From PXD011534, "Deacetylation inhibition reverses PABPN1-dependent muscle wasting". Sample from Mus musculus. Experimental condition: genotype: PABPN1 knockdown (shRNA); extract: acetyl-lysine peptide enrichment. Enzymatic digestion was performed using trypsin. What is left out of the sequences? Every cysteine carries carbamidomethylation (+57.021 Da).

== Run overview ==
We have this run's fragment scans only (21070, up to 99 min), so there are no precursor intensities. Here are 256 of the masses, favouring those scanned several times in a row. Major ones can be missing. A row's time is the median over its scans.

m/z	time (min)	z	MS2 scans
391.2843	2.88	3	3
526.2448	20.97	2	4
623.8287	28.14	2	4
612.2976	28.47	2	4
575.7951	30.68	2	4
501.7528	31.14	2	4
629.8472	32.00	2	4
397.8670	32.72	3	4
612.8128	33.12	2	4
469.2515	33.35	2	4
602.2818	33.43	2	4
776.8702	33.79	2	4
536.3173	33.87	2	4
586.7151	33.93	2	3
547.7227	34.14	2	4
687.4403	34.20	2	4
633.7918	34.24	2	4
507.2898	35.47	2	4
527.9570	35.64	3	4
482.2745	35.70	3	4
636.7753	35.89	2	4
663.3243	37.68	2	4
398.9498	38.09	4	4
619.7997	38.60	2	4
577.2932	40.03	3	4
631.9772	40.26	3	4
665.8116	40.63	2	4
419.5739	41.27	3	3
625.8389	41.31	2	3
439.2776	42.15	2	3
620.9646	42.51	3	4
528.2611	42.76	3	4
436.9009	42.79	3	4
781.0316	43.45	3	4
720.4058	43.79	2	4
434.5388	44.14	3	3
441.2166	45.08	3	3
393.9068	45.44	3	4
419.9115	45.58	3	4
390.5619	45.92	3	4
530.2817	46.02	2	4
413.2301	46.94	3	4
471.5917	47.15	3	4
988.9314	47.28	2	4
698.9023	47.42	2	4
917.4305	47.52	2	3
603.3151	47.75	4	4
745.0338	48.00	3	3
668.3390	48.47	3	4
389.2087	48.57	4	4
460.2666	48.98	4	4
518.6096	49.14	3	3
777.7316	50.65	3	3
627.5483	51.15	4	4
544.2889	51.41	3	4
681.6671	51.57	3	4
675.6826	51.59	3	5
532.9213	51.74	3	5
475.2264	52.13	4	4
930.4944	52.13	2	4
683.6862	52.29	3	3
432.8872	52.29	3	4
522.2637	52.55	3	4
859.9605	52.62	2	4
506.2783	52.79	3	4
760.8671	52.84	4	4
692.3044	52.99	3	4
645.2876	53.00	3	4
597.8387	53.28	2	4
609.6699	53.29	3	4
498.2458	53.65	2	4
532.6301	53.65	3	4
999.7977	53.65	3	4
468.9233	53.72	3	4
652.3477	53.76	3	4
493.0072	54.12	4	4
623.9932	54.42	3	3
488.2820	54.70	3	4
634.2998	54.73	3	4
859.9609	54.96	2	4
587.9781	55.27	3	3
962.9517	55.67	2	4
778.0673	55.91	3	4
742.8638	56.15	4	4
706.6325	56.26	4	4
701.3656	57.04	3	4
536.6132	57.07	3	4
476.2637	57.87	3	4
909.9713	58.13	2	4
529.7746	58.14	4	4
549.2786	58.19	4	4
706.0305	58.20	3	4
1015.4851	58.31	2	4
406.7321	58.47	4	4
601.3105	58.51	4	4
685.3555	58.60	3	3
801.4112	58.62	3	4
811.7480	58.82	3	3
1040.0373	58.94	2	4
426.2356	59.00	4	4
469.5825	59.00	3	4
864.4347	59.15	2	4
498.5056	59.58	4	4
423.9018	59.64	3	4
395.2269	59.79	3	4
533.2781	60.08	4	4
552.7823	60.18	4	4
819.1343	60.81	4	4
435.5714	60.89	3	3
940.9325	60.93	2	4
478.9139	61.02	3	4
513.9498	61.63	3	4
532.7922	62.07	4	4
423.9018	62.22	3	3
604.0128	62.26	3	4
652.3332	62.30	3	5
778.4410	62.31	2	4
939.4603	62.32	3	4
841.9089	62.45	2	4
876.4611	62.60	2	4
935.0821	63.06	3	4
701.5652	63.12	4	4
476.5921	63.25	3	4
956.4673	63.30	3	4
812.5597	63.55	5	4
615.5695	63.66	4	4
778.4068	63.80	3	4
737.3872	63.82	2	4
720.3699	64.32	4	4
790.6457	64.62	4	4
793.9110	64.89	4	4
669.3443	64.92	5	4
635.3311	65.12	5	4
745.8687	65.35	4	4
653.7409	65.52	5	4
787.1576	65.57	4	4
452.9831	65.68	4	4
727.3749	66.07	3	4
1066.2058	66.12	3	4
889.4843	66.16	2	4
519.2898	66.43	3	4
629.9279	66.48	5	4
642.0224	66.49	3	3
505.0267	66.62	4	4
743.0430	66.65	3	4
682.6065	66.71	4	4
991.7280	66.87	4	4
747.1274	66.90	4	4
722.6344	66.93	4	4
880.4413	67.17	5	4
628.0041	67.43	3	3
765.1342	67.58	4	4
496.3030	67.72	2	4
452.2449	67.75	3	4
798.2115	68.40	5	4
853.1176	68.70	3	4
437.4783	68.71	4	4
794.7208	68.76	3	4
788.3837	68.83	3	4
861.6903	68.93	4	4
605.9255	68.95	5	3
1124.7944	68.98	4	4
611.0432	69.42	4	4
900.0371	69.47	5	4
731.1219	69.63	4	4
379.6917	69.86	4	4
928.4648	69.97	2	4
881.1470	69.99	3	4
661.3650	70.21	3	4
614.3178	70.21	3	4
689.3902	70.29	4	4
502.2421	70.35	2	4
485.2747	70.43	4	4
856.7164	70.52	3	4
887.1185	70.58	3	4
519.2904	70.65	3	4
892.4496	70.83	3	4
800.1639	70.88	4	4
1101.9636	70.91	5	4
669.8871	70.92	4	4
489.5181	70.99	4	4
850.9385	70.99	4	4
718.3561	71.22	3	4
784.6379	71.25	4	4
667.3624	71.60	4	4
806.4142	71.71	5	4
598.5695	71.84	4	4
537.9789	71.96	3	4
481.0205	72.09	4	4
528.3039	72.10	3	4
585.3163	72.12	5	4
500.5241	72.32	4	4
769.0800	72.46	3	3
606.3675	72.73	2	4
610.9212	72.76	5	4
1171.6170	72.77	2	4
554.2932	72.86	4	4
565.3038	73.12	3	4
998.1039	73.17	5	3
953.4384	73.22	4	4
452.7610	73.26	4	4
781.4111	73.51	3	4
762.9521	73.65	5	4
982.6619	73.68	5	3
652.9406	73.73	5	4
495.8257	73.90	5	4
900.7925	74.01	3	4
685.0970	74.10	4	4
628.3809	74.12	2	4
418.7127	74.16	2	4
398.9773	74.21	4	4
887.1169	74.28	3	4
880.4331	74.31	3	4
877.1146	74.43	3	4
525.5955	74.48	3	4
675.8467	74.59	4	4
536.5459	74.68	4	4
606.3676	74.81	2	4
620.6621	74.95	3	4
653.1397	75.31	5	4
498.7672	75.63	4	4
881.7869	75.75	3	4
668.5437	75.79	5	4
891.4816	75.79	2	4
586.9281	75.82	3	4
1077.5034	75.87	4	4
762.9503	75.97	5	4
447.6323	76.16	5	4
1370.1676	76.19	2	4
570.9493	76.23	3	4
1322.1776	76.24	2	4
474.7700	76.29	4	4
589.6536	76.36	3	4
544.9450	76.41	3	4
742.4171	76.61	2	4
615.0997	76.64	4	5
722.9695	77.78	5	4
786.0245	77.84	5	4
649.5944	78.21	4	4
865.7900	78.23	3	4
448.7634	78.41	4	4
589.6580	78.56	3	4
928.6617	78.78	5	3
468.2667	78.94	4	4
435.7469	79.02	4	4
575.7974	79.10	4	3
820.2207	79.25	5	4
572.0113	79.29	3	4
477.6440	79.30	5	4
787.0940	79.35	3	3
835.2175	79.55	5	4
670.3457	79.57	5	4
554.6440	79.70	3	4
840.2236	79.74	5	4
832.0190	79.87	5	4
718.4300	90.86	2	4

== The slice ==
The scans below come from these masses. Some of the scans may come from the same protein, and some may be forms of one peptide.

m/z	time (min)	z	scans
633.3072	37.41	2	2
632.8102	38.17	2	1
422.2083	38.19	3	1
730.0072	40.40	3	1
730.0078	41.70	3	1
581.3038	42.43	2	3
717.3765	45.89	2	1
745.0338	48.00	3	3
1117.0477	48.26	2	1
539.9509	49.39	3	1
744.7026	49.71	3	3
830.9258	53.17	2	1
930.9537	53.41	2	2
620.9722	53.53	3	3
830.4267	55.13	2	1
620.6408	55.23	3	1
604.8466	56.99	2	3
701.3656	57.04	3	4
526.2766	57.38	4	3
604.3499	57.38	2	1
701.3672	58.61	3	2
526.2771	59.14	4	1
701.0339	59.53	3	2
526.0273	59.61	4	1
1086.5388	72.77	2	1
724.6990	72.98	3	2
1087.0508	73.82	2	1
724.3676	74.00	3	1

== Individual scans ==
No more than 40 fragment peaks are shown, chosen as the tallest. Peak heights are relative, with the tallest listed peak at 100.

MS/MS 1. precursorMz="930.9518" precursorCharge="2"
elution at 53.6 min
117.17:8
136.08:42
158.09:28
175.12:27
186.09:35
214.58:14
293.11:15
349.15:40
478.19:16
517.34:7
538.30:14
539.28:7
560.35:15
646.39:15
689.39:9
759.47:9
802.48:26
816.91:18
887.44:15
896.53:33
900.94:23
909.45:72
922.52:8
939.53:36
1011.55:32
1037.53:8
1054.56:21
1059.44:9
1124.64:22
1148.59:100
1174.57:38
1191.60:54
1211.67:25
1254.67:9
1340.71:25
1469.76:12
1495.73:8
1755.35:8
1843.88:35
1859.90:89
Interpretation: NAYEESLDHLETLK(carb)R
Probability correct: 70%
Other contenders: something else (30%)
Source protein: Myosin-1 (Myh1, Q5SX40), if the peptide is right
Assigned peaks: 175.12 y1 +R | 560.35 y4 +TLK(carb) | 689.39 y5 +E | 802.48 y6 +L | 939.53 y7 +H | 1054.56 y8 +D | 1254.67 y10 +SL | 186.09 b2 +NA | 349.15 b3 +Y | 478.19 b4 +E | 1059.44 b9 | 1037.53 y8-NH3 | 1495.73 y12-NH3 | 158.09 a2 | 136.08 immonium Y

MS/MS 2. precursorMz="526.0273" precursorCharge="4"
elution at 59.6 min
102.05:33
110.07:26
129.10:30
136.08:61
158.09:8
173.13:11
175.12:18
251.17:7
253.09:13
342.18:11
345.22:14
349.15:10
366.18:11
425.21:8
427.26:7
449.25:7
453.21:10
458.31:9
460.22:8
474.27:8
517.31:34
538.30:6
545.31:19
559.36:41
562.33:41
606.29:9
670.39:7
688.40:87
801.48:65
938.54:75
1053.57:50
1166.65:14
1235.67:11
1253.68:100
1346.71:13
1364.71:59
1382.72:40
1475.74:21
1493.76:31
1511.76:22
Interpretation: IKNAYEESLDHLETLK(ac)R
Probability correct: 99%
Source protein: Myosin-1 (Myh1, Q5SX40)
Assigned peaks: 175.12 y1 +R | 345.22 y2 +K(ac) | 458.31 y3 +L | 559.36 y4 +T | 688.40 y5 +E | 801.48 y6 +L | 938.54 y7 +H | 1053.57 y8 +D | 1166.65 y9 +L | 1253.68 y10 +S | 1382.72 y11 +E | 1511.76 y12 +E | 427.26 b4 | 158.09 y1-NH3 | 670.39 y5-H2O | 1235.67 y10-H2O | 1364.71 y11-H2O | 1493.76 y12-H2O | 253.09 internal DH | 349.15 internal NAY | 366.18 internal LDH | 453.21 internal SLDH | 102.05 immonium E | 110.07 immonium H | 136.08 immonium Y

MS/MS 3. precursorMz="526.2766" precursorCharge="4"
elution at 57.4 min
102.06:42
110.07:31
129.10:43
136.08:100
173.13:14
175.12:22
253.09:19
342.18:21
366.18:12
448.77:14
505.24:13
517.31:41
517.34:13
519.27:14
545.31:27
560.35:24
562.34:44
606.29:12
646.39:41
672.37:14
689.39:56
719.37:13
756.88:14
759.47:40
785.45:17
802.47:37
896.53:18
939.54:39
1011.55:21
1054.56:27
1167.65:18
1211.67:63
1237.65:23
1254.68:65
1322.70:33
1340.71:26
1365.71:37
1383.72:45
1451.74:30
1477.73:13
Interpretation: IKNAYEESLDHLETLK(carb)R
Probability correct: 50%
Other contenders: IK(carb)NAYEESLDHLETLKR (5%); something else (45%)
Source protein: Myosin-1 (Myh1, Q5SX40), if the peptide is right
Assigned peaks, taking the likeliest candidate: 175.12 y1 +R | 560.35 y4 +TLK(carb) | 689.39 y5 +E | 802.47 y6 +L | 939.54 y7 +H | 1054.56 y8 +D | 1167.65 y9 +L | 1254.68 y10 +S | 1383.72 y11 +E | 756.88 y12^2+ +E | 719.37 b6 | 672.37 y5-NH3 | 785.45 y6-NH3 | 519.27 y8-NH3^2+ | 1237.65 y10-NH3 | 1365.71 y11-H2O | 253.09 internal DH | 366.18 internal LDH | 102.06 immonium E | 110.07 immonium H | 136.08 immonium Y

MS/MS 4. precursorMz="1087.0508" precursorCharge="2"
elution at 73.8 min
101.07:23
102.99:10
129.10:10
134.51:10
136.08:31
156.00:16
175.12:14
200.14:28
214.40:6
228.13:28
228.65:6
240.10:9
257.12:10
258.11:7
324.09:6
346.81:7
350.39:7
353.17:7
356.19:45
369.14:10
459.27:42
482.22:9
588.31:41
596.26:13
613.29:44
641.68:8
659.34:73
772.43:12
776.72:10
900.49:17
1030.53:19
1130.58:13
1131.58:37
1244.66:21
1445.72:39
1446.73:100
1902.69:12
Interpretation: NLQQEISDLTEQIAEGGK(ac)R via the M+2 peak
Probability correct: 99%
Source protein: Myosin-1 (Myh1, Q5SX40) (or a close relative)
Assigned peaks: 175.12 y1 +R | 459.27 y4 +GGK(ac) | 588.31 y5 +E | 659.34 y6 +A | 772.43 y7 +I | 900.49 y8 +Q | 1130.58 y10 +TE | 1445.72 y13 +SDL | 228.13 b2 +NL | 356.19 b3 +Q | 613.29 b5 +QE | 596.26 b5-NH3 | 200.14 a2 | 240.10 internal QE-H2O | 257.12 internal QQ | 258.11 internal QE | 101.07 immonium Q | 1131.58 y10 isotope | 1446.73 y13 isotope

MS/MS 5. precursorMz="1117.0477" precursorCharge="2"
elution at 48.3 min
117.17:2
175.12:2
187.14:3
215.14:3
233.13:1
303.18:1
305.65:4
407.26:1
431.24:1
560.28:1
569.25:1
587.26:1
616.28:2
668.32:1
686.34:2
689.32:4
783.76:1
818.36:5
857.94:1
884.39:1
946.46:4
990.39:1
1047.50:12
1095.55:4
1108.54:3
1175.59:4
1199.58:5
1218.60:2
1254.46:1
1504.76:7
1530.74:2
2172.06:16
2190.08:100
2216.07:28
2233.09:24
Interpretation: TLEDQVSELK(ac)TKEEEQQR via the M+1 peak
Probability correct: 99%
Source protein: Myosin-1 (Myh1, Q5SX40)
Assigned peaks: 175.12 y1 +R | 303.18 y2 +Q | 431.24 y3 +Q | 560.28 y4 +E | 689.32 y5 +E | 818.36 y6 +E | 946.46 y7 +K | 1047.50 y8 +T | 215.14 b2 +TL | 587.26 b5 +EDQ | 686.34 b6 +V | 1199.58 y9-H2O | 569.25 b5-H2O | 668.32 b6-H2O | 884.39 b8-H2O | 187.14 a2

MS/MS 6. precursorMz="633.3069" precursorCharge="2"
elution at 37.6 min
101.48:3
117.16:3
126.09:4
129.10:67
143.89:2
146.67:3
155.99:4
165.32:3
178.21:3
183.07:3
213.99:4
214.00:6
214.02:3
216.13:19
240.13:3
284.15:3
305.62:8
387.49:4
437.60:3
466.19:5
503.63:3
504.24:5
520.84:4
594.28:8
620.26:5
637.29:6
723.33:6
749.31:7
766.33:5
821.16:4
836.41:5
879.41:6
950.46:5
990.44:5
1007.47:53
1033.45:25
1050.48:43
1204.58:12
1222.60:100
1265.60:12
Interpretation: SKGNLEK(carb)MCR
Probability correct: 85%
Other contenders: something else (15%)
Source protein: Myosin-1 (Myh1, Q5SX40)
Assigned peaks: 466.19 y3 +MCR | 637.29 y4 +K(carb) | 766.33 y5 +E | 879.41 y6 +L | 1050.48 y8 +GN | 216.13 b2 +SK | 620.26 y4-NH3 | 749.31 y5-NH3 | 1033.45 y8-NH3 | 1265.60 parent

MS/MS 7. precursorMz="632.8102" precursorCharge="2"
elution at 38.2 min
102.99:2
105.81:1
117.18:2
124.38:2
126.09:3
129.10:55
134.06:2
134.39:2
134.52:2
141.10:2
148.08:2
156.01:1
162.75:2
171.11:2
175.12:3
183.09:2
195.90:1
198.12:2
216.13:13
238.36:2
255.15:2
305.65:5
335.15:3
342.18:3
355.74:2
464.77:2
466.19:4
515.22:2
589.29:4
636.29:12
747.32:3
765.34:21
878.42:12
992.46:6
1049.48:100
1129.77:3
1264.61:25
Relative to scan 6, this peptide measures about 0.99 Da lighter. Recurring here: scan 6's b2 and y3. Shifted by that mass: that scan's y4 to 636.29, y5 to 765.34, y6 to 878.42, y8 to 1049.48.
Interpretation: SKGNLEK(ac)MCR
Probability correct: 99%
Source protein: Myosin-1 (Myh1, Q5SX40)
Assigned peaks: 175.12 y1 +R | 335.15 y2 +C | 466.19 y3 +M | 636.29 y4 +K(ac) | 765.34 y5 +E | 878.42 y6 +L | 992.46 y7 +N | 1049.48 y8 +G | 589.29 y9^2+ +K | 216.13 b2 +SK | 747.32 y5-H2O | 198.12 b2-H2O | 255.15 b3-H2O | 1264.61 parent | 126.09 immonium K(ac)-NH3

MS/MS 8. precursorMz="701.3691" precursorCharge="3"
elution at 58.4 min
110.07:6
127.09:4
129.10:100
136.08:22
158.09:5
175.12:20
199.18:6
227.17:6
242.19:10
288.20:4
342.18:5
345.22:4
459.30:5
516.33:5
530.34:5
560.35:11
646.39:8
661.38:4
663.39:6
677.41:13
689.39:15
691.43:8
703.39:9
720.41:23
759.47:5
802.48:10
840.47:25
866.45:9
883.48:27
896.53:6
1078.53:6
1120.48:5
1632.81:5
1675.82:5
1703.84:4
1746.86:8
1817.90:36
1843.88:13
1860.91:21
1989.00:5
Against scan 2, this peptide measures about 1.01 Da heavier. Recurring here: that scan's y1. Moved by the same mass: that scan's y3 to 459.30, y4 to 560.35, y5 to 689.39, y6 to 802.48.
Interpretation: IKNAYEESLDHLETLK(carb)R
Probability correct: 85%
Other contenders: something else (15%)
Source protein: Myosin-1 (Myh1, Q5SX40)
Assigned peaks: 175.12 y1 +R | 459.30 y3 +LK(carb) | 560.35 y4 +T | 689.39 y5 +E | 802.48 y6 +L | 1675.82 y13 | 1746.86 y14 +A | 1860.91 y15 +N | 1989.00 y16 +K | 242.19 b2 +IK | 158.09 y1-NH3 | 1843.88 y15-NH3 | 110.07 immonium H | 136.08 immonium Y

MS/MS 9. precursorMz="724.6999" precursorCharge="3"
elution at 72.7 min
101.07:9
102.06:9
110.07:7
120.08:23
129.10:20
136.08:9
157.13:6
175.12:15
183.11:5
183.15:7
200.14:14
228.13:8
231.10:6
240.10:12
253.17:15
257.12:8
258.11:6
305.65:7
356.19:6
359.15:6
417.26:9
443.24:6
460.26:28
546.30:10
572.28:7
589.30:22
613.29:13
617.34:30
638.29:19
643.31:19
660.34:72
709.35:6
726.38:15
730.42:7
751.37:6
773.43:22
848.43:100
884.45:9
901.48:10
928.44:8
Interpretation: NLQQEISDLTEQIAEGGK(carb)R
Probability correct: 90%
Source protein: Myosin-1 (Myh1, Q5SX40) (or a close relative)
Assigned peaks: 175.12 y1 +R | 460.26 y4 +GGK(carb) | 589.30 y5 +E | 660.34 y6 +A | 773.43 y7 +I | 901.48 y8 +Q | 228.13 b2 +NL | 356.19 b3 +Q | 613.29 b5 +QE | 726.38 b6 +I | 928.44 b8 +SD | 443.24 y4-NH3 | 572.28 y5-NH3 | 643.31 y6-NH3 | 884.45 y8-NH3 | 709.35 b6-NH3 | 200.14 a2 | 231.10 internal TE | 240.10 internal QE-H2O | 257.12 internal QQ | 258.11 internal QE | 359.15 internal TEQ | 101.07 immonium Q | 102.06 immonium E

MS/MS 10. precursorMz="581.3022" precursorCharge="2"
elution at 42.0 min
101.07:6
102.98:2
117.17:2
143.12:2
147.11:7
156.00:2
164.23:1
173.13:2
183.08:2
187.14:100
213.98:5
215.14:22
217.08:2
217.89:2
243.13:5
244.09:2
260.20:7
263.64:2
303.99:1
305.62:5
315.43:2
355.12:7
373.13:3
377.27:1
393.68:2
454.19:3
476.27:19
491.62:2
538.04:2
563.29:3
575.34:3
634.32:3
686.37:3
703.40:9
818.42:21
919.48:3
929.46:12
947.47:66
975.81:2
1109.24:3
Interpretation: TLEDQVSELK
Probability correct: 99%
Source protein: Myosin-1 (Myh1, Q5SX40) (or a close relative)
Assigned peaks: 147.11 y1 +K | 260.20 y2 +L | 476.27 y4 +SE | 575.34 y5 +V | 703.40 y6 +Q | 818.42 y7 +D | 947.47 y8 +E | 215.14 b2 +TL | 686.37 y6-NH3 | 929.46 y8-H2O | 187.14 a2 | 217.08 internal SE | 243.13 internal LE | 244.09 internal DQ | 355.12 internal EDQ-H2O | 373.13 internal EDQ | 101.07 immonium Q

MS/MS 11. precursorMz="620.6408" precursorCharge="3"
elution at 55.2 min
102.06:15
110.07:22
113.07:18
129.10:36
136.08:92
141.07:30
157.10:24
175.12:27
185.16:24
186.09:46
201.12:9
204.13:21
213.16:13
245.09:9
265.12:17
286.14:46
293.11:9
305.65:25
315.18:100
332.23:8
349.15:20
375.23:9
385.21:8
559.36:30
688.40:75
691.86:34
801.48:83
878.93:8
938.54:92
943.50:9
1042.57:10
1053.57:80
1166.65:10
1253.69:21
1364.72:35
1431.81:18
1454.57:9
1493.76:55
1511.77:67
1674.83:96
Against scan 2, this peptide measures about 241.18 Da lighter. Recurring here: scan 2's y4, y5, y6, y7, y8, y9, y10 and y12. Shifted by that mass: scan 2's b4 to 186.09 (b2 here).
Interpretation: NAYEESLDHLETLK(ac)R
Probability correct: 99%
Source protein: Myosin-1 (Myh1, Q5SX40)
Assigned peaks: 175.12 y1 +R | 559.36 y4 +TLK(ac) | 688.40 y5 +E | 801.48 y6 +L | 938.54 y7 +H | 1053.57 y8 +D | 1166.65 y9 +L | 1253.69 y10 +S | 691.86 y11^2+ +E | 1511.77 y12 +E | 1674.83 y13 +Y | 186.09 b2 +NA | 349.15 b3 +Y | 1364.72 y11-H2O | 1493.76 y12-H2O | 201.12 internal SL | 265.12 internal YE-CO | 293.11 internal YE | 102.06 immonium E | 110.07 immonium H | 136.08 immonium Y

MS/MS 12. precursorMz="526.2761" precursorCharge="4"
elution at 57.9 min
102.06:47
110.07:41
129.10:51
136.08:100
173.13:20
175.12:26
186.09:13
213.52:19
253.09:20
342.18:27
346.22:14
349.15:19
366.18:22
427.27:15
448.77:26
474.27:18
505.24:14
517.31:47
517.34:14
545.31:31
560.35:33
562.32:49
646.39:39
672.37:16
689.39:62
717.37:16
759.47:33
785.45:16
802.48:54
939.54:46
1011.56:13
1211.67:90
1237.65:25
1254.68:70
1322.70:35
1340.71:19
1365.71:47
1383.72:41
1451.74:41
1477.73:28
The same neutral mass as scan 8, in a different charge state. The peaks in common include scan 8's y1, y4, y5 and y6.
Interpretation: IKNAYEESLDHLETLK(carb)R
Probability correct: 70%
Other contenders: IK(carb)NAYEESLDHLETLKR (10%); something else (20%)
Source protein: Myosin-1 (Myh1, Q5SX40), if the peptide is right
Assigned peaks, taking the likeliest candidate: 175.12 y1 +R | 346.22 y2 +K(carb) | 560.35 y4 +TL | 689.39 y5 +E | 802.48 y6 +L | 939.54 y7 +H | 1254.68 y10 +SLD | 1383.72 y11 +E | 427.27 b4 | 672.37 y5-NH3 | 785.45 y6-NH3 | 1237.65 y10-NH3 | 1365.71 y11-H2O | 186.09 internal NA | 253.09 internal DH | 349.15 internal NAY | 366.18 internal LDH | 102.06 immonium E | 110.07 immonium H | 136.08 immonium Y

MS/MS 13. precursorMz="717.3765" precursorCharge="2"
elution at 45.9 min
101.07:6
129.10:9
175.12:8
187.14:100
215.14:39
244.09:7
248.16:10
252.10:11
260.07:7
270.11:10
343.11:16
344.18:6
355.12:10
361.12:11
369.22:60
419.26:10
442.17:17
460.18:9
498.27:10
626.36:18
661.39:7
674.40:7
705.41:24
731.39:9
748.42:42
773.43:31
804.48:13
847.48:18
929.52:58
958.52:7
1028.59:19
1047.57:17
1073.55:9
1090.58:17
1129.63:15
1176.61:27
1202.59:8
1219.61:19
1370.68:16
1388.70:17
Relative to scan 10, this peptide measures about 272.15 Da heavier. The peaks in common include that scan's b2. Moved by the same mass: scan 10's y1 to 419.26 (y3 here), y4 to 748.42 (y6 here), y5 to 847.48 (y7 here), y7 to 1090.58 (y9 here), y8 to 1219.61 (y10 here).
Interpretation: TLEDQVSELK(carb)TK
Probability correct: 90%
Source protein: Myosin-1 (Myh1, Q5SX40)
Assigned peaks: 248.16 y2 +TK | 419.26 y3 +K(carb) | 661.39 y5 +EL | 748.42 y6 +S | 847.48 y7 +V | 1090.58 y9 +DQ | 1219.61 y10 +E | 215.14 b2 +TL | 344.18 b3 +E | 129.10 y1-H2O | 731.39 y6-NH3 | 958.52 y8-NH3 | 1073.55 y9-NH3 | 1202.59 y10-NH3 | 187.14 a2 | 101.07 immonium Q

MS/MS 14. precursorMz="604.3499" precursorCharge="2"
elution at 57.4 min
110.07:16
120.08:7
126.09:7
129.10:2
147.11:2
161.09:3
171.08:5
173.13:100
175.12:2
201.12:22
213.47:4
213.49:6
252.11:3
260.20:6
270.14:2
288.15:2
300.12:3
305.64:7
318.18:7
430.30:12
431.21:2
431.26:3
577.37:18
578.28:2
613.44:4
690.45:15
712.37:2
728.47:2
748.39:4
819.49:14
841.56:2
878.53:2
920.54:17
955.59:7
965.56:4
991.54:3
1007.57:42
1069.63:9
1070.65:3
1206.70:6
Interpretation: SLSTELFK(ac)LK
Probability correct: 50%
Other contenders: SLSTELFK(ac)IK (50%)
Source protein: Myosin-1 (Myh1, Q5SX40) (or a close relative)
Assigned peaks, taking the likeliest candidate: 147.11 y1 +K | 260.20 y2 +L | 430.30 y3 +K(ac) | 577.37 y4 +F | 690.45 y5 +L | 819.49 y6 +E | 920.54 y7 +T | 1007.57 y8 +S | 201.12 b2 +SL | 288.15 b3 +S | 129.10 y1-H2O | 270.14 b3-H2O | 173.13 a2 | 318.18 internal FK(ac) | 431.21 internal LSTE | 431.26 internal LFK(ac) | 120.08 immonium F | 126.09 immonium K(ac)-NH3

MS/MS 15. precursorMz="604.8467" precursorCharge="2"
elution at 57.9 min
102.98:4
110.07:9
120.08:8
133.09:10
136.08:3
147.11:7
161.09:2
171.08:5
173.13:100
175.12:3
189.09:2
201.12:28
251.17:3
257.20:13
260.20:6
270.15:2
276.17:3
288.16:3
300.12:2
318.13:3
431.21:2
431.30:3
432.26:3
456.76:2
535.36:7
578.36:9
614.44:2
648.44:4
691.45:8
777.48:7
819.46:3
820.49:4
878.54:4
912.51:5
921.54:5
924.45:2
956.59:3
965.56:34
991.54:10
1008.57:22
Interpretation: SLSTELFK(carb)LK
Probability correct: 45%
Other contenders: SLSTELFK(carb)IK (45%)
Source protein: Myosin-1 (Myh1, Q5SX40) (or a close relative)
Assigned peaks, taking the likeliest candidate: 147.11 y1 +K | 260.20 y2 +L | 431.30 y3 +K(carb) | 578.36 y4 +F | 691.45 y5 +L | 820.49 y6 +E | 921.54 y7 +T | 1008.57 y8 +S | 201.12 b2 +SL | 288.16 b3 +S | 991.54 y8-NH3 | 270.15 b3-H2O | 173.13 a2 | 161.09 internal ST-CO | 171.08 internal ST-H2O | 189.09 internal ST | 300.12 internal STE-H2O | 318.13 internal STE | 431.21 internal LSTE | 432.26 internal LFK(carb) | 120.08 immonium F

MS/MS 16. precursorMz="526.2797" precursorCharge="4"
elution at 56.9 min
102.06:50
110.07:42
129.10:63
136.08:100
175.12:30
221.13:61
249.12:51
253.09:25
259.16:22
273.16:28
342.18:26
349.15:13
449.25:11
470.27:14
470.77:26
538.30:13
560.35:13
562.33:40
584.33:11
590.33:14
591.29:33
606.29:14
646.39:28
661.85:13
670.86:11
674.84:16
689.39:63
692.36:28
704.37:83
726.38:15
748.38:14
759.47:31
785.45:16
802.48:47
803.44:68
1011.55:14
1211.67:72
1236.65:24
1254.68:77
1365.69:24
Interpretation: IK(ac)NAYEESLDHLETLKR via the M+1 peak
Probability correct: 85%
Other contenders: something else (15%)
Source protein: Myosin-1 (Myh1, Q5SX40)
Assigned peaks: 175.12 y1 +R | 646.39 y5 | 759.47 y6 +L | 1011.55 y8 +DH | 1211.67 y10 +SL | 670.86 y11^2+ +E | 661.85 y11-H2O^2+ | 726.38 y12-H2O^2+ | 349.15 internal NAY | 102.06 immonium E | 110.07 immonium H | 136.08 immonium Y

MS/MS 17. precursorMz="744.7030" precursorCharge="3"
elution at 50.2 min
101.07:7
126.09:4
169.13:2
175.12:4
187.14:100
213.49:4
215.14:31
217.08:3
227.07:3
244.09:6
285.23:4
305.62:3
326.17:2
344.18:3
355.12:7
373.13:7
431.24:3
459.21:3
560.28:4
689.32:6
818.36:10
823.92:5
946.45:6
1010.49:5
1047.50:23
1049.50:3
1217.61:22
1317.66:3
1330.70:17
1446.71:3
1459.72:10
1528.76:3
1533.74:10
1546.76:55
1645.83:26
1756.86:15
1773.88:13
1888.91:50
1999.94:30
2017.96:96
Against scan 10, this peptide measures about 1070.50 Da heavier. The peaks in common include scan 10's b2. Moved by the same mass: that scan's y1 to 1217.61 (y9 here), y2 to 1330.70 (y10 here), y4 to 1546.76 (y12 here), y5 to 1645.83 (y13 here), y6 to 1773.88 (y14 here).
Interpretation: TLEDQVSELK(ac)TKEEEQQR
Probability correct: 99%
Source protein: Myosin-1 (Myh1, Q5SX40)
Assigned peaks: 175.12 y1 +R | 431.24 y3 +QQ | 560.28 y4 +E | 689.32 y5 +E | 818.36 y6 +E | 946.45 y7 +K | 1047.50 y8 +T | 1217.61 y9 +K(ac) | 1330.70 y10 +L | 1459.72 y11 +E | 1546.76 y12 +S | 1645.83 y13 +V | 1773.88 y14 +Q | 1888.91 y15 +D | 2017.96 y16 +E | 215.14 b2 +TL | 344.18 b3 +E | 459.21 b4 +D | 1528.76 y12-H2O | 1756.86 y14-NH3 | 1999.94 y16-H2O | 326.17 b3-H2O | 187.14 a2 | 217.08 internal SE | 244.09 internal DQ | 355.12 internal EDQ-H2O | 373.13 internal EDQ | 101.07 immonium Q | 126.09 immonium K(ac)-NH3

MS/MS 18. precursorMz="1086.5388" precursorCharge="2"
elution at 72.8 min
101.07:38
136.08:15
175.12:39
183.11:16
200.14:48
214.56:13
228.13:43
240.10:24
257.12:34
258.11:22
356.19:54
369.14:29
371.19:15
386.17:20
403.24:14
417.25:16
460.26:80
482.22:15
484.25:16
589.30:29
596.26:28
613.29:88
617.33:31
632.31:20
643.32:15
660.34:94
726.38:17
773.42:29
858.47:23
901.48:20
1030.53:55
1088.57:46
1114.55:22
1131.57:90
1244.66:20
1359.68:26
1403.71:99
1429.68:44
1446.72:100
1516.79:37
The same neutral mass as scan 9, in a different charge state and at about the same time. The peaks in common include scan 9's b5, b6, y1, y4, y5, y6, y7 and y8.
Interpretation: NLQQEISDLTEQIAEGGK(carb)R
Probability correct: 90%
Source protein: Myosin-1 (Myh1, Q5SX40) (or a close relative)
Assigned peaks: 175.12 y1 +R | 403.24 y3 +GK(carb) | 460.26 y4 +G | 589.30 y5 +E | 660.34 y6 +A | 773.42 y7 +I | 901.48 y8 +Q | 1030.53 y9 +E | 1131.57 y10 +T | 1244.66 y11 +L | 1359.68 y12 +D | 1446.72 y13 +S | 228.13 b2 +NL | 356.19 b3 +Q | 484.25 b4 +Q | 613.29 b5 +E | 726.38 b6 +I | 643.32 y6-NH3 | 1114.55 y10-NH3 | 1429.68 y13-NH3 | 596.26 b5-NH3 | 200.14 a2 | 240.10 internal QE-H2O | 257.12 internal QQ | 258.11 internal QE | 371.19 internal QEI | 386.17 internal QQE | 101.07 immonium Q

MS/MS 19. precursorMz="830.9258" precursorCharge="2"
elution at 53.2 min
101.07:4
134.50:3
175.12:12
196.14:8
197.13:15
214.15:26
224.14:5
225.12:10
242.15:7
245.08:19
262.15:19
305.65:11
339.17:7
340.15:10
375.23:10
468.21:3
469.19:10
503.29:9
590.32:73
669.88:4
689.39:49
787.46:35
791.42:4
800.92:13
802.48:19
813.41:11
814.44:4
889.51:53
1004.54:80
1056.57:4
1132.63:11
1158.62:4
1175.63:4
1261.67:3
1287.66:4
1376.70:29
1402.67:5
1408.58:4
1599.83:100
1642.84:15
Interpretation: QLDEK(ac)DSLVSQLSR via the M+1 peak
Probability correct: 99%
Source protein: Myosin-1 (Myh1, Q5SX40)
Assigned peaks: 175.12 y1 +R | 262.15 y2 +S | 375.23 y3 +L | 503.29 y4 +Q | 590.32 y5 +S | 689.39 y6 +V | 802.48 y7 +L | 889.51 y8 +S | 1004.54 y9 +D | 242.15 b2 +QL | 224.14 b2-H2O | 225.12 b2-NH3 | 339.17 b3-H2O | 340.15 b3-NH3 | 468.21 b4-H2O | 469.19 b4-NH3 | 101.07 a1 | 214.15 a2 | 245.08 internal DE

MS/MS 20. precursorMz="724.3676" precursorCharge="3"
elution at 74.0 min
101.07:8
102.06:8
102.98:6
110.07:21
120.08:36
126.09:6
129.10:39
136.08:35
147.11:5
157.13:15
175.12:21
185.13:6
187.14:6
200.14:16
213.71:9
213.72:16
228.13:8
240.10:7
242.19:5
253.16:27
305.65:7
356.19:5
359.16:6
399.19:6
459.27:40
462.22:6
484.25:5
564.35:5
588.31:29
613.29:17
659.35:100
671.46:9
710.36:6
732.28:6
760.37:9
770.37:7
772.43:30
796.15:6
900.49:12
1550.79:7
Relative to scan 18, this peptide measures about 0.98 Da lighter. Recurring here: scan 18's b2, b3, b4, b5 and y1. Moved by the same mass: that scan's y5 to 588.31, y6 to 659.35, y7 to 772.43, y8 to 900.49.
Interpretation: NLQQEISDLTEQIAEGGK(ac)R
Probability correct: 99%
Source protein: Myosin-1 (Myh1, Q5SX40) (or a close relative)
Assigned peaks: 175.12 y1 +R | 459.27 y4 +GGK(ac) | 588.31 y5 +E | 659.35 y6 +A | 772.43 y7 +I | 900.49 y8 +Q | 228.13 b2 +NL | 356.19 b3 +Q | 484.25 b4 +Q | 613.29 b5 +E | 200.14 a2 | 157.13 internal IA-CO | 185.13 internal IA | 359.16 internal TEQ | 101.07 immonium Q | 102.06 immonium E | 126.09 immonium K(ac)-NH3

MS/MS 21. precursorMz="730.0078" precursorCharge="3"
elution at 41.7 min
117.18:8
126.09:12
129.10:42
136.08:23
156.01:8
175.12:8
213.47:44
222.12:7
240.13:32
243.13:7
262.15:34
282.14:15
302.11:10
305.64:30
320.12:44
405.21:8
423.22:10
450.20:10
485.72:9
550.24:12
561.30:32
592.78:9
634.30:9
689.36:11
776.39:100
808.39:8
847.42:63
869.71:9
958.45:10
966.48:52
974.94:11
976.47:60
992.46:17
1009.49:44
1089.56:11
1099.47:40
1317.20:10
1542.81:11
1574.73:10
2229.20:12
Interpretation: (pyro)-QKYEETHAELEASQK(ac)ESR
Probability correct: 99%
Source protein: Myosin-1 (Myh1, Q5SX40)
Assigned peaks: 175.12 y1 +R | 262.15 y2 +S | 561.30 y4 +K(ac)E | 689.36 y5 +Q | 776.39 y6 +S | 847.42 y7 +A | 976.47 y8 +E | 974.94 y16^2+ | 240.13 b2 +(pyro)-QK | 450.20 b7^2+ | 485.72 b8^2+ +A | 1099.47 b9 +E | 550.24 b9^2+ | 958.45 y8-H2O | 222.12 b2-H2O | 243.13 internal EL | 126.09 immonium K(ac)-NH3 | 136.08 immonium Y

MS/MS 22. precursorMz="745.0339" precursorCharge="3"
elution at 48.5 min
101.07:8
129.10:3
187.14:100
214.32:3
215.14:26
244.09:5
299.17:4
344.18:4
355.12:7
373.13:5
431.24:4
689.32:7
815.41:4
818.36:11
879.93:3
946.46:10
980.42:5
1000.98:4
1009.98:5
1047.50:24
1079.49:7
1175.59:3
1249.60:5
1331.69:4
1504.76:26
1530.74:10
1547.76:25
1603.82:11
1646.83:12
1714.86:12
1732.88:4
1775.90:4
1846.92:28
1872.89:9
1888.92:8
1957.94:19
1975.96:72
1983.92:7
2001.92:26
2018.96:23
Against scan 13, this peptide measures about 799.34 Da heavier. Shared peaks include that scan's b2 and b3. Moved by the same mass: scan 13's y2 to 1047.50 (y8 here), y6 to 1547.76 (y12 here), y7 to 1646.83 (y13 here), y10 to 2018.96 (y16 here).
Interpretation: TLEDQVSELK(carb)TKEEEQQR
Probability correct: 80%
Other contenders: something else (20%)
Source protein: Myosin-1 (Myh1, Q5SX40), if the peptide is right
Assigned peaks: 431.24 y3 +QQR | 689.32 y5 +EE | 818.36 y6 +E | 946.46 y7 +K | 1047.50 y8 +T | 1331.69 y10 +LK(carb) | 1547.76 y12 +SE | 1646.83 y13 +V | 2018.96 y16 +EDQ | 1009.98 y16^2+ | 215.14 b2 +TL | 344.18 b3 +E | 1530.74 y12-NH3 | 815.41 y13-NH3^2+ | 1872.89 y15-NH3 | 2001.92 y16-NH3 | 1000.98 y16-H2O^2+ | 187.14 a2 | 244.09 internal DQ | 355.12 internal EDQ-H2O | 373.13 internal EDQ | 101.07 immonium Q

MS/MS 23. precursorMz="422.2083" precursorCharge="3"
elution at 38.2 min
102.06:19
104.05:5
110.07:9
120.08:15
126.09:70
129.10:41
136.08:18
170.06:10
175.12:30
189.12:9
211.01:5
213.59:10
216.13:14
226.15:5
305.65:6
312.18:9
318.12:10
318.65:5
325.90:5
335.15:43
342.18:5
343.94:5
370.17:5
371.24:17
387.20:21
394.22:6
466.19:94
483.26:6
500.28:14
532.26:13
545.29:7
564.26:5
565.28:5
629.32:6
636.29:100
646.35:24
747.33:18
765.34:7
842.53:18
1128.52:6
The same neutral mass as scan 7, in a different charge state and at about the same time. The peaks in common include scan 7's b2, y1, y2, y3, y4 and y5.
Interpretation: SKGNLEK(ac)MCR
Probability correct: 98%
Source protein: Myosin-1 (Myh1, Q5SX40)
Assigned peaks: 175.12 y1 +R | 335.15 y2 +C | 466.19 y3 +M | 636.29 y4 +K(ac) | 318.65 y4^2+ | 765.34 y5 +E | 216.13 b2 +SK | 387.20 b4 +GN | 500.28 b5 +L | 629.32 b6 +E | 318.12 y2-NH3 | 747.33 y5-H2O | 370.17 b4-NH3 | 483.26 b5-NH3 | 102.06 immonium E | 104.05 immonium M | 126.09 immonium K(ac)-NH3

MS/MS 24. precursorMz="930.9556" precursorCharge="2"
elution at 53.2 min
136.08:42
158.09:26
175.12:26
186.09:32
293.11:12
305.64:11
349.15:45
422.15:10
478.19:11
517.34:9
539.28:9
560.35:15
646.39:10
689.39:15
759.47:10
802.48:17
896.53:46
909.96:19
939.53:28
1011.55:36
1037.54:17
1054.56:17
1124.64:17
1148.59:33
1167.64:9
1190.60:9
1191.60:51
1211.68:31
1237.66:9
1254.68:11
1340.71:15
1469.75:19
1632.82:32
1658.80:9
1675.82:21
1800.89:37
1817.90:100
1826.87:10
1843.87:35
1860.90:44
Compared with scan 8, the neutral mass is about 241.19 Da lighter. The peaks in common include that scan's y1, y4, y5, y6 and y13.
Interpretation: NAYEESLDHLETLK(carb)R
Probability correct: 75%
Other contenders: something else (25%)
Source protein: Myosin-1 (Myh1, Q5SX40), if the peptide is right
Assigned peaks: 175.12 y1 +R | 560.35 y4 +TLK(carb) | 689.39 y5 +E | 802.48 y6 +L | 939.53 y7 +H | 1054.56 y8 +D | 1167.64 y9 +L | 1254.68 y10 +S | 1675.82 y13 +YEE | 186.09 b2 +NA | 349.15 b3 +Y | 478.19 b4 +E | 1037.54 y8-NH3 | 1237.66 y10-NH3 | 1658.80 y13-NH3 | 158.09 a2 | 1860.90 parent | 422.15 internal YEE | 136.08 immonium Y

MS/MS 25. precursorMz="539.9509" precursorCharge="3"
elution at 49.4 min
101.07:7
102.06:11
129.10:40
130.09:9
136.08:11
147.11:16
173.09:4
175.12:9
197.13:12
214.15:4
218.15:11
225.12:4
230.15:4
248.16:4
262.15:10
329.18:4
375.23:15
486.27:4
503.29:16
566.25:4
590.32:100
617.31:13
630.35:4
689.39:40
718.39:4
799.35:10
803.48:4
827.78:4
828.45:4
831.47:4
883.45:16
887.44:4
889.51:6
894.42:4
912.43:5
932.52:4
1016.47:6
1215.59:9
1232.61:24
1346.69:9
Interpretation: QLDEKDSLVSQLSR
Probability correct: 99%
Source protein: Myosin-1 (Myh1, Q5SX40)
Assigned peaks: 175.12 y1 +R | 262.15 y2 +S | 375.23 y3 +L | 503.29 y4 +Q | 590.32 y5 +S | 689.39 y6 +V | 889.51 y8 +SL | 486.27 y4-NH3 | 225.12 b2-NH3 | 799.35 b7-NH3 | 912.43 b8-NH3 | 101.07 a1 | 214.15 a2 | 329.18 a3 | 102.06 immonium E

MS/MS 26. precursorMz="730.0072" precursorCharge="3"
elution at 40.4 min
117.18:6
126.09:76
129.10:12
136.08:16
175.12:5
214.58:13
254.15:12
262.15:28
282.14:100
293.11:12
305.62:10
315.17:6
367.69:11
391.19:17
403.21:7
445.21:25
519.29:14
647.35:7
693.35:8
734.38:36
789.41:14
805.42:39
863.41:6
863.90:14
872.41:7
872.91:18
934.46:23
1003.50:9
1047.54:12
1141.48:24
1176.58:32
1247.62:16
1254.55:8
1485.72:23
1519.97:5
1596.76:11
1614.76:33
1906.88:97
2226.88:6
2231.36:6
Interpretation: (pyro)-QK(ac)YEETHAELEASQKESR
Probability correct: 99%
Source protein: Myosin-1 (Myh1, Q5SX40)
Assigned peaks: 175.12 y1 +R | 262.15 y2 +S | 391.19 y3 +E | 519.29 y4 +K | 647.35 y5 +Q | 734.38 y6 +S | 367.69 y6^2+ | 805.42 y7 +A | 403.21 y7^2+ | 934.46 y8 +E | 1047.54 y9 +L | 1176.58 y10 +E | 1247.62 y11 +A | 1485.72 y13 +TH | 1614.76 y14 +E | 872.41 y15^2+ +E | 1906.88 y16 +Y | 282.14 b2 +(pyro)-QK(ac) | 445.21 b3 +Y | 1141.48 b9 | 315.17 y5-H2O^2+ | 1596.76 y14-H2O | 863.41 y15-H2O^2+ | 863.90 y15-NH3^2+ | 254.15 a2 | 293.11 internal YE | 126.09 immonium K(ac)-NH3 | 136.08 immonium Y

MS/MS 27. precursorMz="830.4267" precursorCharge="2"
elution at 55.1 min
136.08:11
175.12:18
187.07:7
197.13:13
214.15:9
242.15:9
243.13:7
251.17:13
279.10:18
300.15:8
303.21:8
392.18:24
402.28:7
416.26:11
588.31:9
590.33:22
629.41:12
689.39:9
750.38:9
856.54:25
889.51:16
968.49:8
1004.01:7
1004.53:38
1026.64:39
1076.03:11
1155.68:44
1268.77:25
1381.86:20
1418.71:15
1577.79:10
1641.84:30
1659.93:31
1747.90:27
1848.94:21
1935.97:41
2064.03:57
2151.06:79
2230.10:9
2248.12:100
Against scan 25, this peptide measures about 42.01 Da heavier. Shared peaks include that scan's y1, y5, y6 and y8.
Interpretation: QLDEK(ac)DSLVSQLSR
Probability correct: 90%
Source protein: Myosin-1 (Myh1, Q5SX40)
Assigned peaks: 175.12 y1 +R | 590.33 y5 | 689.39 y6 +V | 889.51 y8 +SL | 1004.53 y9 +D | 1418.71 y12 +DEK(ac) | 242.15 b2 +QL | 214.15 a2

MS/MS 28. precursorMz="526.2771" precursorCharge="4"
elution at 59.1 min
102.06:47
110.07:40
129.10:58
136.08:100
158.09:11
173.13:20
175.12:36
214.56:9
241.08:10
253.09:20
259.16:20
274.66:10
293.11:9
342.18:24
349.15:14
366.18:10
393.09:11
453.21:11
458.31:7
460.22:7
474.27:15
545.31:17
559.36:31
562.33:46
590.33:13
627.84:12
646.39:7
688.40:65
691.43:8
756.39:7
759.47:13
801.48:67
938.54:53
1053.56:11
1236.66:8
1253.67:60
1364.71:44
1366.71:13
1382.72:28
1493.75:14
Interpretation: IKNAYEESLDHLETLK(ac)R via the M+1 peak
Probability correct: 99%
Source protein: Myosin-1 (Myh1, Q5SX40)
Assigned peaks: 175.12 y1 +R | 458.31 y3 +LK(ac) | 559.36 y4 +T | 688.40 y5 +E | 801.48 y6 +L | 938.54 y7 +H | 1053.56 y8 +D | 1253.67 y10 +SL | 1382.72 y11 +E | 756.39 y12^2+ +E | 590.33 b5 | 158.09 y1-NH3 | 1236.66 y10-NH3 | 1364.71 y11-H2O | 1493.75 y12-H2O | 562.33 a5 | 253.09 internal DH | 293.11 internal YE | 349.15 internal NAY | 366.18 internal LDH | 453.21 internal SLDH | 102.06 immonium E | 110.07 immonium H | 136.08 immonium Y

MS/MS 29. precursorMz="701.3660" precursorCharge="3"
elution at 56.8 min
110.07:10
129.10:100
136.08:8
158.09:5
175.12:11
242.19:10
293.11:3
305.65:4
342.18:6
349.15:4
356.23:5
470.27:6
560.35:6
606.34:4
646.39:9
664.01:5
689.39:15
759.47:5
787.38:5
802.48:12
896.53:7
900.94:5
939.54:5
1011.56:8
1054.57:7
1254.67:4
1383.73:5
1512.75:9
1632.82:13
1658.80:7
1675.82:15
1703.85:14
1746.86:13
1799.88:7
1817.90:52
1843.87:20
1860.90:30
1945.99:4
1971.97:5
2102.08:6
The same precursor as scan 8, but 2 min earlier. The peaks in common include that scan's b2, y1, y4, y5, y6, y13, y14 and y15.
Interpretation: IKNAYEESLDHLETLK(carb)R
Probability correct: 85%
Other contenders: something else (15%)
Source protein: Myosin-1 (Myh1, Q5SX40)
Assigned peaks: 175.12 y1 +R | 560.35 y4 +TLK(carb) | 689.39 y5 +E | 802.48 y6 +L | 939.54 y7 +H | 470.27 y7^2+ | 1054.57 y8 +D | 1254.67 y10 +SL | 1383.73 y11 +E | 1512.75 y12 +E | 1675.82 y13 +Y | 1746.86 y14 +A | 1860.90 y15 +N | 242.19 b2 +IK | 356.23 b3 +N | 158.09 y1-NH3 | 1658.80 y13-NH3 | 1843.87 y15-NH3 | 1971.97 y16-NH3 | 2102.08 parent | 293.11 internal YE | 349.15 internal NAY | 110.07 immonium H | 136.08 immonium Y

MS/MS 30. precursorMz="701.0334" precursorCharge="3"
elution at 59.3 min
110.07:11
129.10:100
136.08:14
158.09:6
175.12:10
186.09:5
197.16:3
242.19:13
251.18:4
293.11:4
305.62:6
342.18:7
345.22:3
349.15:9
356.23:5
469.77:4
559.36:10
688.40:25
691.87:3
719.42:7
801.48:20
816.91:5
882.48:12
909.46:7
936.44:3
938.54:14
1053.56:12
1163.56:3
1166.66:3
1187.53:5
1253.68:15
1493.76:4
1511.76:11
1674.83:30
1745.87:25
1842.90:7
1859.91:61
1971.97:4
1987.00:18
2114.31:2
Same neutral mass as scan 2, in a different charge state and at about the same time. Shared peaks include that scan's y4, y5, y6, y7, y8, y9, y10 and y12.
Interpretation: IKNAYEESLDHLETLK(ac)R
Probability correct: 99%
Source protein: Myosin-1 (Myh1, Q5SX40)
Assigned peaks: 175.12 y1 +R | 345.22 y2 +K(ac) | 559.36 y4 +TL | 688.40 y5 +E | 801.48 y6 +L | 938.54 y7 +H | 469.77 y7^2+ | 1053.56 y8 +D | 1166.66 y9 +L | 1253.68 y10 +S | 691.87 y11^2+ +E | 1511.76 y12 +E | 1674.83 y13 +Y | 1745.87 y14 +A | 1859.91 y15 +N | 242.19 b2 +IK | 356.23 b3 +N | 1163.56 b10 | 158.09 y1-NH3 | 1493.76 y12-H2O | 1842.90 y15-NH3 | 186.09 internal NA | 293.11 internal YE | 349.15 internal NAY | 110.07 immonium H | 136.08 immonium Y

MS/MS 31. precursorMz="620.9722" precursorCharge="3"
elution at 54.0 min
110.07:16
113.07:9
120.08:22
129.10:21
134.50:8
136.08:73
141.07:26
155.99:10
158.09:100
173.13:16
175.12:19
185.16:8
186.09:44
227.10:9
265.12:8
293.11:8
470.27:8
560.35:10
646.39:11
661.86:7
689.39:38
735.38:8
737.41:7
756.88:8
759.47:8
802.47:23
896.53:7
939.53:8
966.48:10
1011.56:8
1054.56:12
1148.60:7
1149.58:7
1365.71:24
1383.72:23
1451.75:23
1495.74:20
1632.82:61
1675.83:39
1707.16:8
Against scan 29, the neutral mass is about 241.18 Da lighter. Recurring here: scan 29's y4, y5, y6, y7, y7^2+, y8, y11 and y13.
Interpretation: NAYEESLDHLETLK(carb)R
Probability correct: 85%
Other contenders: something else (15%)
Source protein: Myosin-1 (Myh1, Q5SX40)
Assigned peaks: 175.12 y1 +R | 560.35 y4 +TLK(carb) | 689.39 y5 +E | 802.47 y6 +L | 939.53 y7 +H | 470.27 y7^2+ | 1054.56 y8 +D | 1383.72 y11 +ESL | 756.88 y12^2+ +E | 1675.83 y13 +Y | 186.09 b2 +NA | 1365.71 y11-H2O | 1495.74 y12-NH3 | 158.09 a2 | 265.12 internal YE-CO | 293.11 internal YE | 110.07 immonium H | 136.08 immonium Y

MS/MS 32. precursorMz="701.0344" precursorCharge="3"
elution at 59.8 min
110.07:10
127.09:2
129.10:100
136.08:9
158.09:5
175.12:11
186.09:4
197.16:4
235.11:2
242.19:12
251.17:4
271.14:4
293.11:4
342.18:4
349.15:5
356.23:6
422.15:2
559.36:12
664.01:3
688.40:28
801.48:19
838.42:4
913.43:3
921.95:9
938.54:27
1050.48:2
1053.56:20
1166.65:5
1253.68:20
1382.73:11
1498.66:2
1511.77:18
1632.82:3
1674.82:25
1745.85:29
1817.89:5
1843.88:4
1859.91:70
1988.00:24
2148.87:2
The same neutral mass as scan 2, in a different charge state and at about the same time. Shared peaks include scan 2's y5, y6, y7, y8, y9, y10, y11 and y12.
Interpretation: IKNAYEESLDHLETLK(ac)R
Probability correct: 99%
Source protein: Myosin-1 (Myh1, Q5SX40)
Assigned peaks: 175.12 y1 +R | 559.36 y4 +TLK(ac) | 688.40 y5 +E | 801.48 y6 +L | 938.54 y7 +H | 1053.56 y8 +D | 1166.65 y9 +L | 1253.68 y10 +S | 1382.73 y11 +E | 1511.77 y12 +E | 1674.82 y13 +Y | 1745.85 y14 +A | 1859.91 y15 +N | 1988.00 y16 +K | 242.19 b2 +IK | 356.23 b3 +N | 158.09 y1-NH3 | 921.95 y15-NH3^2+ | 186.09 internal NA | 235.11 internal AY | 293.11 internal YE | 349.15 internal NAY | 422.15 internal YEE | 110.07 immonium H | 136.08 immonium Y

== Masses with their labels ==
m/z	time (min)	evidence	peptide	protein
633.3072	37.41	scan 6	SKGNLEK(carb)MCR	Myh1
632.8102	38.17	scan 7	SKGNLEK(ac)MCR	Myh1
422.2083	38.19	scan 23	SKGNLEK(ac)MCR	Myh1
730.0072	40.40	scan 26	(pyro)-QK(ac)YEETHAELEASQKESR	Myh1
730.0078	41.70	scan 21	(pyro)-QKYEETHAELEASQK(ac)ESR	Myh1
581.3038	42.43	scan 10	TLEDQVSELK	Myh1 (or a close relative)
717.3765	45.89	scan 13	TLEDQVSELK(carb)TK	Myh1
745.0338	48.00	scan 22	TLEDQVSELK(carb)TKEEEQQR (uncertain)	Myh1, if the peptide is right
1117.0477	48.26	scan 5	TLEDQVSELK(ac)TKEEEQQR via the M+1 peak	Myh1
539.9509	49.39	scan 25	QLDEKDSLVSQLSR	Myh1
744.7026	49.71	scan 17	TLEDQVSELK(ac)TKEEEQQR	Myh1
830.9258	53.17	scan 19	QLDEK(ac)DSLVSQLSR via the M+1 peak	Myh1
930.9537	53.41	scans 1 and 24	NAYEESLDHLETLK(carb)R (uncertain)	Myh1, if the peptide is right
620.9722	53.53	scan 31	NAYEESLDHLETLK(carb)R	Myh1
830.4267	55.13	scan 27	QLDEK(ac)DSLVSQLSR	Myh1
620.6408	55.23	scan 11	NAYEESLDHLETLK(ac)R	Myh1
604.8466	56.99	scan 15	SLSTELFK(carb)LK (I or L uncertain)	Myh1 (or a close relative)
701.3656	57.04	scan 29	IKNAYEESLDHLETLK(carb)R	Myh1
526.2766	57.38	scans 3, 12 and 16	IK(ac)NAYEESLDHLETLKR via the M+1 peak	Myh1
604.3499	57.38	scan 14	SLSTELFK(ac)LK (I or L uncertain)	Myh1 (or a close relative)
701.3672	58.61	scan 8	IKNAYEESLDHLETLK(carb)R	Myh1
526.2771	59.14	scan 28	IKNAYEESLDHLETLK(ac)R via the M+1 peak	Myh1
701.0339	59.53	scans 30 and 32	IKNAYEESLDHLETLK(ac)R	Myh1
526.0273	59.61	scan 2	IKNAYEESLDHLETLK(ac)R	Myh1
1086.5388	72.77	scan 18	NLQQEISDLTEQIAEGGK(carb)R	Myh1 (or a close relative)
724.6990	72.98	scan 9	NLQQEISDLTEQIAEGGK(carb)R	Myh1 (or a close relative)
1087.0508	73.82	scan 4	NLQQEISDLTEQIAEGGK(ac)R via the M+2 peak	Myh1 (or a close relative)
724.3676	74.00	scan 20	NLQQEISDLTEQIAEGGK(ac)R	Myh1 (or a close relative)

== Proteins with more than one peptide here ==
- Scans 2, 4, 5, 6, 7, 8, 9, 10, 11, 13, 14, 15, 16, 17, 18, 19, 20, 21, 23, 25, 26, 27, 28, 29, 30, 31 and 32: 10 peptides of Myosin-1 (Myh1, Q5SX40). These scans cover residues 1248-1275, 1297-1310, 1465-1507 and 1511-1529 of its 1942 residues. 3 of the peptides could also come from a close relative. Scans 1, 3, 12, 22 and 24 may belong here too.